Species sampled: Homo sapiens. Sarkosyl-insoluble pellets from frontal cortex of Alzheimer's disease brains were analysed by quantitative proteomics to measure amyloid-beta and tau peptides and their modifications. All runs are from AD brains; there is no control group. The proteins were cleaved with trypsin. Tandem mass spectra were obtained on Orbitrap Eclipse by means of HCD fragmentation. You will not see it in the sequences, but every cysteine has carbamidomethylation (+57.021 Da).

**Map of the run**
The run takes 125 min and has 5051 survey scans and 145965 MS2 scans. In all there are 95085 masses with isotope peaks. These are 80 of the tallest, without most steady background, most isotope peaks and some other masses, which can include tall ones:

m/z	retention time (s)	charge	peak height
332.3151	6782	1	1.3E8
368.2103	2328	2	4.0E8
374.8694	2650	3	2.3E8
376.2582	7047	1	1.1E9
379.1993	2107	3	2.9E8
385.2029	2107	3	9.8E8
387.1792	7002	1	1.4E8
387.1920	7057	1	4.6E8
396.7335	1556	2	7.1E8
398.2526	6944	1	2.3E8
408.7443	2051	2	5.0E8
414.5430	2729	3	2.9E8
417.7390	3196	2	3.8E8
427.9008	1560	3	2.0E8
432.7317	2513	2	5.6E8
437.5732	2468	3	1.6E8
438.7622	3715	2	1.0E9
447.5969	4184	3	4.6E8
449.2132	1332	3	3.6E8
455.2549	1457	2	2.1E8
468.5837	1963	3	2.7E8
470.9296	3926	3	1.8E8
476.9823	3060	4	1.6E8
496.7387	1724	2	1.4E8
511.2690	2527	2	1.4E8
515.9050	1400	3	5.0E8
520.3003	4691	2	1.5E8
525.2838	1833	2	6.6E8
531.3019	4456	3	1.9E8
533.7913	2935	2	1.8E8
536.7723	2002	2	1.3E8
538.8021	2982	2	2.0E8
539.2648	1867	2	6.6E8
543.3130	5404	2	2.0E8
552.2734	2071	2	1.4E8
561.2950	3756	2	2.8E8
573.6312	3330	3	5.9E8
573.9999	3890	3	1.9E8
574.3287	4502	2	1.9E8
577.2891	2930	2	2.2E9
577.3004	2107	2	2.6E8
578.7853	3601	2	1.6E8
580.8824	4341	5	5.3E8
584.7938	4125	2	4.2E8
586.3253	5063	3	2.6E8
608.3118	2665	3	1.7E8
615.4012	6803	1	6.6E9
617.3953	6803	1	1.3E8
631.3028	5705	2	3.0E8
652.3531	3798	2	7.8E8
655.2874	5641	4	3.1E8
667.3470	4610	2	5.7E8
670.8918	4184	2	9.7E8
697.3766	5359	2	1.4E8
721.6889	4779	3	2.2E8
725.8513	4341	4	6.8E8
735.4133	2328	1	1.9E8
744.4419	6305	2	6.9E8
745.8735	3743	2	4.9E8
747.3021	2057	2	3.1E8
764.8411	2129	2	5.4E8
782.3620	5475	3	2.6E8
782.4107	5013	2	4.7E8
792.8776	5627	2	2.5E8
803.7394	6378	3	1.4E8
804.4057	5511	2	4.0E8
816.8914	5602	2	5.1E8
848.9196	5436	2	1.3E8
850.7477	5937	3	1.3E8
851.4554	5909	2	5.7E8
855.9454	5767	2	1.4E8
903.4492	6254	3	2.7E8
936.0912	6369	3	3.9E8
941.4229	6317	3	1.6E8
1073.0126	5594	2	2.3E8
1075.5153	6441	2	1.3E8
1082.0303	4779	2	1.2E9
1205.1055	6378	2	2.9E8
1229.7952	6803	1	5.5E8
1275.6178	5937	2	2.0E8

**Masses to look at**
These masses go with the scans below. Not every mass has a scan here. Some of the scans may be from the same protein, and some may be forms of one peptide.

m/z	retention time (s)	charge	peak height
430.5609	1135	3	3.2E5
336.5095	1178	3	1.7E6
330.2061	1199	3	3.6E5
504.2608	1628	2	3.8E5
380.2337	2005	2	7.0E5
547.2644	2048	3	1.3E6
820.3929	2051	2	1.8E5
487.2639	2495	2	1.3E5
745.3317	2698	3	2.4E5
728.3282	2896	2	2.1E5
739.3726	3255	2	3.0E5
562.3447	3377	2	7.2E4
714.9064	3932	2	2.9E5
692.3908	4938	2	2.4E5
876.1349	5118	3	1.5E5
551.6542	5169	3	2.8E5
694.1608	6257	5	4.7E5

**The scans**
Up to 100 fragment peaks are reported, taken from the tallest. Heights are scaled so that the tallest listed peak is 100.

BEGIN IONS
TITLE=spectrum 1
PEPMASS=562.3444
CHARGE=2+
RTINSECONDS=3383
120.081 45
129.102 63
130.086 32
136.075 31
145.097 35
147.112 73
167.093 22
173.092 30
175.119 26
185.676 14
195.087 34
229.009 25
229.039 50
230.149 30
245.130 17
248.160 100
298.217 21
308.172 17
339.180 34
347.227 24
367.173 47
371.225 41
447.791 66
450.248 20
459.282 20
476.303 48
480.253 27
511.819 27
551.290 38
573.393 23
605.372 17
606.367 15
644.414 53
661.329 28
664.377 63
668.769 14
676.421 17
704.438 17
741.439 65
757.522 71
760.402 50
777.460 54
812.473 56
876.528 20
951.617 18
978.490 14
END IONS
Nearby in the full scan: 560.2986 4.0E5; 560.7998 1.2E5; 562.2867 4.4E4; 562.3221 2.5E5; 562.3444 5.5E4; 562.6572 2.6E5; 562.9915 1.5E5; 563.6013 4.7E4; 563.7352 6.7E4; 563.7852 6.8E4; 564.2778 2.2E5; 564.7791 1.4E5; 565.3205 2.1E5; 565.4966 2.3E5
Fragment assignments: [(147.112, "y1"), (248.160, "y2"), (347.227, "y3"), (573.393, "y5"), (757.522, "y7"), (447.791, "y8²⁺"), (476.303, "y9²⁺"), (511.819, "y10²⁺"), (173.092, "b2"), (367.173, "b4"), (480.253, "b5"), (551.290, "b6"), (664.377, "b7"), (777.460, "b8"), (876.528, "b9"), (129.102, "y1-H2O"), (130.086, "y1-NH3"), (230.149, "y2-H2O"), (145.097, "a2"), (167.093, "internal-GH-CO"), (195.087, "internal-GH"), (308.172, "internal-GHL")]
Peptide call: TAGHLALLVTK (99%)
Source protein: Solute carrier family 12 member 5 (SLC12A5, Q9H2X9)

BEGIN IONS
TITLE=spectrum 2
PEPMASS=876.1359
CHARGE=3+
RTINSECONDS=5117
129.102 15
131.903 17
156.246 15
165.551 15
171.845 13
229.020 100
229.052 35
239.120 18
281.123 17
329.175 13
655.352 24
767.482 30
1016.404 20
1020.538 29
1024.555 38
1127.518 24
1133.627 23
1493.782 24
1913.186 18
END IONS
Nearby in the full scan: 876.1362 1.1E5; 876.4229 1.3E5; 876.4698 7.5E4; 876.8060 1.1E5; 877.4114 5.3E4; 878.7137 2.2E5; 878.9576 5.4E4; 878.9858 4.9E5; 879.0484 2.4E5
Fragment assignments: [(767.482, "y7"), (1024.555, "y9"), (655.352, "y12²⁺"), (1493.782, "y14"), (1020.538, "b9"), (1133.627, "b10")]
Peptide call: KTAQDTLYVLPSPTSPCPSPVLVR (60%)
Source protein: RAS guanyl-releasing protein 1 (RASGRP1, O95267), if the peptide is right

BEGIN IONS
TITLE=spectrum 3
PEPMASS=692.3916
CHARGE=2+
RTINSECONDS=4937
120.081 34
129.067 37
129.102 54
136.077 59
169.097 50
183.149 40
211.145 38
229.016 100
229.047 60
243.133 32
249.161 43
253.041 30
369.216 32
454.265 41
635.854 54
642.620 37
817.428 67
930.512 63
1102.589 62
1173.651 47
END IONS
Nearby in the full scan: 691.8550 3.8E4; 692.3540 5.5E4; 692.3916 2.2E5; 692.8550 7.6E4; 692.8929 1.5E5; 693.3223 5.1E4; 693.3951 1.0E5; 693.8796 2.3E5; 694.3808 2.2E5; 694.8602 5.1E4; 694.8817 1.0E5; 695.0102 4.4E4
Fragment assignments: [(817.428, "y7"), (930.512, "y8"), (1102.589, "y10"), (1173.651, "y11"), (635.854, "y12²⁺"), (211.145, "b2"), (454.265, "b5"), (129.102, "y1-H2O"), (183.149, "a2"), (169.097, "internal-PA"), (243.133, "internal-LE")]
Peptide call: LPAATLALEEDLK (90%)
Source protein: Neurofibromin (NF1, P21359)

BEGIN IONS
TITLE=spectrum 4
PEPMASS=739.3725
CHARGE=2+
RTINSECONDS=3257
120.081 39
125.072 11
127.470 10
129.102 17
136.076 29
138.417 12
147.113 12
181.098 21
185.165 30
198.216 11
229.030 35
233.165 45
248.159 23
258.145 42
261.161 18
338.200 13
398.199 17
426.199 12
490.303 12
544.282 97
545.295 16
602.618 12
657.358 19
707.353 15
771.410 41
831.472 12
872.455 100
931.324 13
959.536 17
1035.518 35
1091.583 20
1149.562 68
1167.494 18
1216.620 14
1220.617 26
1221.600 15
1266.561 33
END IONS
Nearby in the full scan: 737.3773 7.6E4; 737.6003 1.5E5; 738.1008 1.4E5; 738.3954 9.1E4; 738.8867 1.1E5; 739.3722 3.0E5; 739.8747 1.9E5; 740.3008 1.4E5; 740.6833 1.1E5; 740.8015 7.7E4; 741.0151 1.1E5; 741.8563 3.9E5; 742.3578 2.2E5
Fragment assignments: [(544.282, "y5"), (771.410, "y7"), (872.455, "y8"), (1035.518, "y9"), (1149.562, "y10"), (258.145, "b3"), (426.199, "b5-NH3"), (136.076, "imm. Y")]
Peptide call: SGLANYTNLPQGSR (99%)
Source protein: Solute carrier family 12 member 5 (SLC12A5, Q9H2X9)

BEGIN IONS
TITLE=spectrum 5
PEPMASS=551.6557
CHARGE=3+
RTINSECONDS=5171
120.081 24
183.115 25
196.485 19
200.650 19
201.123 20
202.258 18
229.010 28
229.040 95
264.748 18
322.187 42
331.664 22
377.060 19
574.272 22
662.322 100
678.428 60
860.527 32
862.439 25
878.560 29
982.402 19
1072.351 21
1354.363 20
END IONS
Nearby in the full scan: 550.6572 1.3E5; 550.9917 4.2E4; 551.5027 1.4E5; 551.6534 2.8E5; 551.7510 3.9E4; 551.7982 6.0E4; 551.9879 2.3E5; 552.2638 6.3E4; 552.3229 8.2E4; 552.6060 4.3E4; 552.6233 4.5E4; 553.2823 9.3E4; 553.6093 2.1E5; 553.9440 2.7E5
Fragment assignments: [(322.187, "y2"), (662.322, "y5"), (331.664, "y5²⁺"), (862.439, "y7"), (678.428, "b6"), (860.527, "b8-H2O"), (201.123, "internal-IS"), (120.081, "imm. F")]
Peptide call: TRPPLLISLPQDFR (90%)
Source protein: Partitioning defective 6 homolog alpha (PARD6A, Q9NPB6)

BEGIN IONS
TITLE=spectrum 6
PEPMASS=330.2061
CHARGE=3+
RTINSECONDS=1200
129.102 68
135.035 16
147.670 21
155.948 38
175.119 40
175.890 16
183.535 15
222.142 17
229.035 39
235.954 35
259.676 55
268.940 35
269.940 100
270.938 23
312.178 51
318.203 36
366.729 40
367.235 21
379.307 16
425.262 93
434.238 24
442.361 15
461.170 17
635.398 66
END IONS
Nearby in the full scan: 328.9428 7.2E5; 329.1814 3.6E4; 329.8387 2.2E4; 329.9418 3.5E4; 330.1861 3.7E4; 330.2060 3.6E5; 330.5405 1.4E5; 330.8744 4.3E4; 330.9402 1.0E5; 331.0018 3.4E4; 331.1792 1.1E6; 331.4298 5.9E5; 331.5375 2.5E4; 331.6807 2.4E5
Fragment assignments: [(175.119, "y1"), (312.178, "y2"), (425.262, "y3"), (635.398, "y5"), (318.203, "y5²⁺"), (366.729, "y6²⁺"), (434.238, "b4-NH3")]
Peptide call: QKPPIIHR (99%)
Source protein: Cyclin-G-associated kinase (GAK, O14976)

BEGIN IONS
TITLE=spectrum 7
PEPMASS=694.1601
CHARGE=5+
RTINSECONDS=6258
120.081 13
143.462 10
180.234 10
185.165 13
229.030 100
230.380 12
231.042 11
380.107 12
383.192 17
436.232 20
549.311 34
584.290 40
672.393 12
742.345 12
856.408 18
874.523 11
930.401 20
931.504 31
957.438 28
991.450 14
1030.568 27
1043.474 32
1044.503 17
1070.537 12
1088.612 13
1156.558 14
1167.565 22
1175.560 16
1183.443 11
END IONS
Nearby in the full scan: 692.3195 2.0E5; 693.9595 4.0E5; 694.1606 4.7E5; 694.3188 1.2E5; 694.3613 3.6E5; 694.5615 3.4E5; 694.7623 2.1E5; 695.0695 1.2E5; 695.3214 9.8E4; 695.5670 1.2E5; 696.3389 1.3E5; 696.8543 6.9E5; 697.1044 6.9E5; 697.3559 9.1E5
Fragment assignments: [(742.345, "y6"), (957.438, "y8"), (1070.537, "y9"), (1167.565, "y10"), (584.290, "y10²⁺"), (436.232, "b4"), (549.311, "b5"), (931.504, "b9"), (1030.568, "b10"), (383.192, "internal-PGLD")]
Peptide call: AVHQIPGLDVLLGYTDAHGDLLPLTNDDSLHR picked at isotope +1 (90%)
Source protein: Partitioning defective 6 homolog alpha (PARD6A, Q9NPB6)

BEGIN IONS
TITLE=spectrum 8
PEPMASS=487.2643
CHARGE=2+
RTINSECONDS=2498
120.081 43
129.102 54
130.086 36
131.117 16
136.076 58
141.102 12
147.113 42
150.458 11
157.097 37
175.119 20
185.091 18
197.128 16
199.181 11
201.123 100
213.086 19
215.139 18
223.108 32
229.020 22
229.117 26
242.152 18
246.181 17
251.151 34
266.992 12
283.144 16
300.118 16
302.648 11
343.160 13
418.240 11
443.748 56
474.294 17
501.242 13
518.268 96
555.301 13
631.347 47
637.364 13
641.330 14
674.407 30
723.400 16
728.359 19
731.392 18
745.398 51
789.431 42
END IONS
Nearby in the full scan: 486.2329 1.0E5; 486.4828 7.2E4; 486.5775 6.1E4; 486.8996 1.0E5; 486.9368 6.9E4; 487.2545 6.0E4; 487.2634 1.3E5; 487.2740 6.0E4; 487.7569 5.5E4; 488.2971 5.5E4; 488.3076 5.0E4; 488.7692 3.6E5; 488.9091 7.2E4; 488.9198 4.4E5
Fragment assignments: [(147.113, "y1"), (246.181, "y2"), (474.294, "y4"), (674.407, "y6"), (789.431, "y7"), (443.748, "y8²⁺"), (185.091, "b2"), (300.118, "b3"), (728.359, "b7"), (129.102, "y1-H2O"), (130.086, "y1-NH3"), (157.097, "a2")]
Peptide call: SPDSIVEVK (99%)
Source protein: Partitioning defective 6 homolog alpha (PARD6A, Q9NPB6)

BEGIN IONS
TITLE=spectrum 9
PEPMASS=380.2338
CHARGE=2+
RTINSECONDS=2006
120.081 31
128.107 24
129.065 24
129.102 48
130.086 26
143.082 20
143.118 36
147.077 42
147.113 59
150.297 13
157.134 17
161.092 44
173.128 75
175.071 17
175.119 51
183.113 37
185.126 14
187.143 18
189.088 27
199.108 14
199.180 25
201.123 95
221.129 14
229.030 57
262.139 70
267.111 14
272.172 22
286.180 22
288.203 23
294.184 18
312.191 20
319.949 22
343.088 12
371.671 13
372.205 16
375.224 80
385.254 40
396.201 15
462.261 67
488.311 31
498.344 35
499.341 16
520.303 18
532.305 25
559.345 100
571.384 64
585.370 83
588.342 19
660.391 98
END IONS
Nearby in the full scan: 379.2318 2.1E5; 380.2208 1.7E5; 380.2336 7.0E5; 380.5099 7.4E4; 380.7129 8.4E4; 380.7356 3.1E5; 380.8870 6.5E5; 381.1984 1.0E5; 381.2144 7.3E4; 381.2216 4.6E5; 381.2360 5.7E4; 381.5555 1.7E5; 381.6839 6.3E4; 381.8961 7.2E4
Fragment assignments: [(147.113, "y1"), (262.139, "y2"), (375.224, "y3"), (488.311, "y4"), (559.345, "y5"), (660.391, "y6"), (201.123, "b2"), (129.102, "y1-H2O"), (130.086, "y1-NH3"), (183.113, "b2-H2O"), (173.128, "a2")]
Peptide call: VTAILDK (99%)
Source protein: Neurofibromin (NF1, P21359)

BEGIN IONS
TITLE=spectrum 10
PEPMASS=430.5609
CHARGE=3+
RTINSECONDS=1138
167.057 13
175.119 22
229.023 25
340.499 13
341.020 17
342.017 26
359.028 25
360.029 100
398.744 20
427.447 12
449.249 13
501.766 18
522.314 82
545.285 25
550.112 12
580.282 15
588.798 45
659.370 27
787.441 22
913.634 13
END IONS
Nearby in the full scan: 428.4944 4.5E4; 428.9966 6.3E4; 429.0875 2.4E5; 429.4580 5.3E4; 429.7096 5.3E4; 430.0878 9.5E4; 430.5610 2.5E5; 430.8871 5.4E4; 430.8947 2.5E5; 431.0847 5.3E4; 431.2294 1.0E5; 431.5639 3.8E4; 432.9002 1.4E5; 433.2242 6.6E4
Fragment assignments: [(175.119, "y1"), (522.314, "y4"), (659.370, "y5"), (787.441, "y6"), (501.766, "y8²⁺"), (545.285, "y9²⁺"), (588.798, "y10²⁺"), (580.282, "y10-NH3²⁺")]
Peptide call: ISSSQQHPHLR (99%)
Source protein: Neurofibromin (NF1, P21359)

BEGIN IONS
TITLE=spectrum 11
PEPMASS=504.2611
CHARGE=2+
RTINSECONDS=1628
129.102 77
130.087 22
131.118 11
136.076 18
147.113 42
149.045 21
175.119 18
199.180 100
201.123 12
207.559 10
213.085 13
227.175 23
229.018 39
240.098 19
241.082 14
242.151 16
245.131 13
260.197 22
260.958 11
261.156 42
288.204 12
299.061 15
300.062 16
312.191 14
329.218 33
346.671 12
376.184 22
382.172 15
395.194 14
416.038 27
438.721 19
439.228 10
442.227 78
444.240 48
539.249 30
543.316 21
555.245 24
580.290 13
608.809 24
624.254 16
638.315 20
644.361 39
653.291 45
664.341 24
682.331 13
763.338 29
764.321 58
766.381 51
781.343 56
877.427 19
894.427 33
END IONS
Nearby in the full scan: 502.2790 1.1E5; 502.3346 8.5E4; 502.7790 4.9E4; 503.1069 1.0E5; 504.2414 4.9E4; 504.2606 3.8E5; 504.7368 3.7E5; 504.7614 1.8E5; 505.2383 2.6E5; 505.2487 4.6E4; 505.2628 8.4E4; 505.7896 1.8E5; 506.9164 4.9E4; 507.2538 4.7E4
Fragment assignments: [(147.113, "y1"), (261.156, "y2"), (376.184, "y3"), (539.249, "y4"), (653.291, "y5"), (781.343, "y6"), (894.427, "y7"), (227.175, "b2"), (129.102, "y1-H2O"), (130.087, "y1-NH3"), (763.338, "y6-H2O"), (764.321, "y6-NH3"), (382.172, "y6-H2O²⁺"), (438.721, "y7-H2O²⁺"), (199.180, "a2"), (136.076, "imm. Y")]
Peptide call: ILQNYDNK (99%)
Source protein: E3 SUMO-protein ligase RanBP2 (RANBP2, P49792) (or a close relative)

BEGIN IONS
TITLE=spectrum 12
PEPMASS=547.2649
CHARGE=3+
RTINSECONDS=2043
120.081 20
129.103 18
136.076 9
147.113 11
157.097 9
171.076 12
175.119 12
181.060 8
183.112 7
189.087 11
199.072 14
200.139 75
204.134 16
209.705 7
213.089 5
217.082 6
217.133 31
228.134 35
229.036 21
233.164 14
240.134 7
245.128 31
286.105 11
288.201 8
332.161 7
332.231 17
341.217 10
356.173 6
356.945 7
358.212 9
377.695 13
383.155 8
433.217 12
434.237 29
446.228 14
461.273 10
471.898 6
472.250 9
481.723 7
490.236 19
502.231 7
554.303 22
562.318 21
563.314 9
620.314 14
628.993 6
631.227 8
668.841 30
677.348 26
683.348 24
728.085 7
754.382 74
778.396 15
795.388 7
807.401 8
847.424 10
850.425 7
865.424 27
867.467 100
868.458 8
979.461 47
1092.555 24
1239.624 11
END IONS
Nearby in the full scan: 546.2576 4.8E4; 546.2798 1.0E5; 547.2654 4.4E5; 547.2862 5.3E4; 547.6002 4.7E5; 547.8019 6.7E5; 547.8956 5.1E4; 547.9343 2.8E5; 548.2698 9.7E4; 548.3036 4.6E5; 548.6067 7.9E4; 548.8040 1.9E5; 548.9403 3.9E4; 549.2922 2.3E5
Fragment assignments: [(147.113, "y1"), (204.134, "y2"), (332.231, "y3"), (461.273, "y4"), (562.318, "y5"), (677.348, "y6"), (778.396, "y7"), (865.424, "y8"), (433.217, "y8²⁺"), (490.236, "y9²⁺"), (1092.555, "y10"), (1239.624, "y11"), (620.314, "y11²⁺"), (668.841, "y12²⁺"), (446.228, "y12³⁺"), (217.082, "b2"), (129.103, "y1-H2O"), (847.424, "y8-H2O"), (481.723, "y9-NH3²⁺"), (199.072, "b2-H2O"), (286.105, "b3-H2O"), (383.155, "b4-H2O"), (189.087, "a2"), (332.161, "internal-SPF"), (358.212, "internal-PFI"), (120.081, "imm. F")]
Peptide call: ESSPFINSTDTEKGK (99%)
Source protein: Solute carrier family 12 member 5 (SLC12A5, Q9H2X9)
Probable second peptide in the scan: NIIAEHEIR/2 at m/z 547.80, with y1 175.119, b2 228.134, y2 288.201, b3 341.217, y4 554.303, y5 683.348, y6 754.382, b7 807.401, y7 867.467

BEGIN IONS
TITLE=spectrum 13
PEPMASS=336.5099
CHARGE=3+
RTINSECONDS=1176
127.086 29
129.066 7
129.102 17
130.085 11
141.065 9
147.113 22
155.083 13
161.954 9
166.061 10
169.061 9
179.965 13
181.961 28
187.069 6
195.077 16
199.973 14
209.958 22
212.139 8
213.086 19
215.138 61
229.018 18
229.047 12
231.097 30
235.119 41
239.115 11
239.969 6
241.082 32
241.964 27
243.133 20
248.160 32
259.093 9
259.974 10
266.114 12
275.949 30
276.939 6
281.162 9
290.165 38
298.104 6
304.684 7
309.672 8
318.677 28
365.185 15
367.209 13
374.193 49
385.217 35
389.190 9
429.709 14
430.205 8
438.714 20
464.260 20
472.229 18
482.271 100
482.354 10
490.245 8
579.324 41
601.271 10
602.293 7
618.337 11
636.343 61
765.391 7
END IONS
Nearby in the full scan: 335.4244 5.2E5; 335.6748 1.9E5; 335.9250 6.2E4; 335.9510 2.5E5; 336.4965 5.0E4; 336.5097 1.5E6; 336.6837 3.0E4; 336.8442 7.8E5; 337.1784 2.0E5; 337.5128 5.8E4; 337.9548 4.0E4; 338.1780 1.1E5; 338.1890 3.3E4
Fragment assignments: [(147.113, "y1"), (248.160, "y2"), (385.217, "y3"), (482.271, "y4"), (579.324, "y5"), (290.165, "y5²⁺"), (636.343, "y6"), (318.677, "y6²⁺"), (765.391, "y7"), (243.133, "b2"), (129.102, "y1-H2O"), (130.085, "y1-NH3"), (367.209, "y3-H2O"), (464.260, "y4-H2O"), (281.162, "y5-H2O²⁺"), (618.337, "y6-H2O"), (309.672, "y6-H2O²⁺"), (374.193, "y7-H2O²⁺"), (438.714, "y8-H2O²⁺"), (215.138, "a2"), (127.086, "internal-GP-CO"), (155.083, "internal-GP"), (169.061, "internal-EG-H2O"), (187.069, "internal-EG"), (231.097, "internal-EE-CO"), (235.119, "internal-PH"), (239.115, "internal-HT"), (241.082, "internal-EE-H2O"), (259.093, "internal-EE"), (389.190, "internal-GPPH")]
Peptide call: LEEGPPHTK (99%)
Source protein: Solute carrier family 12 member 5 (SLC12A5, Q9H2X9) (or a close relative)

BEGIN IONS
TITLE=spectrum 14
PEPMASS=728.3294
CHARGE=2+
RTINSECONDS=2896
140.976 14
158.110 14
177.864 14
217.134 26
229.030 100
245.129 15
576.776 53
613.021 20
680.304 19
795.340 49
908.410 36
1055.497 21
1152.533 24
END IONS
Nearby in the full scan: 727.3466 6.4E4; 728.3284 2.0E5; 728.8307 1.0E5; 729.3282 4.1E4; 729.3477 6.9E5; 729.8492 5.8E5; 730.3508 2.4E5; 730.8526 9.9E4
Against scan 12, this peptide measures about 184.13 Da lighter. Shifted by that mass, divided by the ion's charge: that scan's y10 to 908.410 (y8 here), y11 to 1055.497 (y9 here), y12²⁺ to 576.776 (y10²⁺ here).
Fragment assignments: [(680.304, "y6"), (795.340, "y7"), (908.410, "y8"), (1055.497, "y9"), (1152.533, "y10"), (576.776, "y10²⁺"), (217.134, "internal-PF-CO"), (245.129, "internal-PF")]
Peptide call: ESSPFIN(deam)STDTEK (90%)
Source protein: Solute carrier family 12 member 5 (SLC12A5, Q9H2X9)

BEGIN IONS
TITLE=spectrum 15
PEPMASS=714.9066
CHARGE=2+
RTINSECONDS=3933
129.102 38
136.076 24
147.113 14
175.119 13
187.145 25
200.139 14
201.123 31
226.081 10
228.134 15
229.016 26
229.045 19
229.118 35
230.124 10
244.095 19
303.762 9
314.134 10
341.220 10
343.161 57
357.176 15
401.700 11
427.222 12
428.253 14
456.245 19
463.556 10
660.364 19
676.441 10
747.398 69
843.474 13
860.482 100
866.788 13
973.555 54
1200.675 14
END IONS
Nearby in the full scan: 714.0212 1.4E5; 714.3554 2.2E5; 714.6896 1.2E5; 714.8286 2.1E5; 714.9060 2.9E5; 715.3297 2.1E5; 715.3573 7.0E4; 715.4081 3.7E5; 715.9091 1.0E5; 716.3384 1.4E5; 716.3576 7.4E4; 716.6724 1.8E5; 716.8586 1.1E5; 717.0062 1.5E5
Fragment assignments: [(147.113, "y1"), (660.364, "y6"), (747.398, "y7"), (860.482, "y8"), (229.118, "b2"), (343.161, "b3"), (456.245, "b4"), (129.102, "y1-H2O"), (201.123, "a2"), (428.253, "a4"), (200.139, "internal-NL-CO"), (226.081, "internal-EN-H2O"), (228.134, "internal-NL"), (244.095, "internal-EN"), (341.220, "internal-NLL"), (357.176, "internal-ENL"), (230.124, "b2 13C")]
Peptide call: VENLLLSNQGTIK (99%)
Source protein: Cyclin-G-associated kinase (GAK, O14976)

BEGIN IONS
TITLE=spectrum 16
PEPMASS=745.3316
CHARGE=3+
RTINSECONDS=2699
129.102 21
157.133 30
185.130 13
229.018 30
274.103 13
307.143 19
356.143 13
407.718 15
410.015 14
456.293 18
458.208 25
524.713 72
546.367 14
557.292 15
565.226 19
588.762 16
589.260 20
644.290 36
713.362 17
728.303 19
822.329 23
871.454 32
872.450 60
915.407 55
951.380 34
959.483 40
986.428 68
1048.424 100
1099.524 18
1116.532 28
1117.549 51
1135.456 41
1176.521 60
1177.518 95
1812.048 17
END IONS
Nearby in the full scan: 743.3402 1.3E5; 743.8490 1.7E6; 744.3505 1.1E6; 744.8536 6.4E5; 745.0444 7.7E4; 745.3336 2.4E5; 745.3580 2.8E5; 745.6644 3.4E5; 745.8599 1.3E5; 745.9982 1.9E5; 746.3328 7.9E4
Fragment assignments: [(307.143, "y2"), (565.226, "y4"), (822.329, "y6"), (951.380, "y7"), (1048.424, "y8"), (524.713, "y8²⁺"), (1135.456, "y9"), (557.292, "b5"), (915.407, "b8"), (458.208, "b8²⁺"), (1099.524, "b10"), (129.102, "y1-H2O"), (157.133, "internal-AL-CO"), (185.130, "internal-AL"), (356.143, "internal-PEE")]
Peptide call: KAEDIENDALSPEEQEECK (99%)
Source protein: E3 SUMO-protein ligase RanBP2 (RANBP2, P49792)

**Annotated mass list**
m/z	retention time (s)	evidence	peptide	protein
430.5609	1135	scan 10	ISSSQQHPHLR	NF1
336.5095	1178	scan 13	LEEGPPHTK	SLC12A5 (or a close relative)
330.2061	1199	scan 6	QKPPIIHR	GAK
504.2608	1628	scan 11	ILQNYDNK	RANBP2 (or a close relative)
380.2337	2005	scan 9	VTAILDK	NF1
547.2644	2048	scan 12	ESSPFINSTDTEKGK	SLC12A5
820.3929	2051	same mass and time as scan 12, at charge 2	ESSPFINSTDTEKGK	SLC12A5
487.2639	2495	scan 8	SPDSIVEVK	PARD6A
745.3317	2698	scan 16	KAEDIENDALSPEEQEECK	RANBP2
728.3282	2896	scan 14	ESSPFIN(deam)STDTEK	SLC12A5
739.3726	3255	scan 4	SGLANYTNLPQGSR	SLC12A5
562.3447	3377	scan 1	TAGHLALLVTK	SLC12A5
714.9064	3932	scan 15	VENLLLSNQGTIK	GAK
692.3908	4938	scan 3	LPAATLALEEDLK	NF1
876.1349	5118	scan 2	KTAQDTLYVLPSPTSPCPSPVLVR (uncertain)	RASGRP1, if the peptide is right
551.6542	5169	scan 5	TRPPLLISLPQDFR	PARD6A
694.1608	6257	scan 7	AVHQIPGLDVLLGYTDAHGDLLPLTNDDSLHR picked at isotope +1	PARD6A

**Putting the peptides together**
- Scans 1, 4, 12, 13 and 14: 5 peptides of Solute carrier family 12 member 5 (SLC12A5, Q9H2X9). These scans cover residues 47-61, 86-99, 683-691 and 822-832 of its 1139 residues. 1 of the peptides could also come from a close relative.
- Scans 3, 9 and 10: 3 peptides of Neurofibromin (NF1, P21359). These scans cover residues 1726-1738, 1971-1977 and 2584-2594 of its 2839 residues.
- Scans 5, 7 and 8: 3 peptides of Partitioning defective 6 homolog alpha (PARD6A, Q9NPB6). These scans cover residues 11-19, 48-79 and 127-140 of its 346 residues.
- Scans 6 and 15: 2 peptides of Cyclin-G-associated kinase (GAK, O14976). These scans cover residues 165-172 and 176-188 of its 1311 residues.
- Scans 11 and 16: 2 peptides of E3 SUMO-protein ligase RanBP2 (RANBP2, P49792). These scans cover residues 690-708 and 2359-2366 of its 3224 residues. 1 of the peptides could also come from a close relative.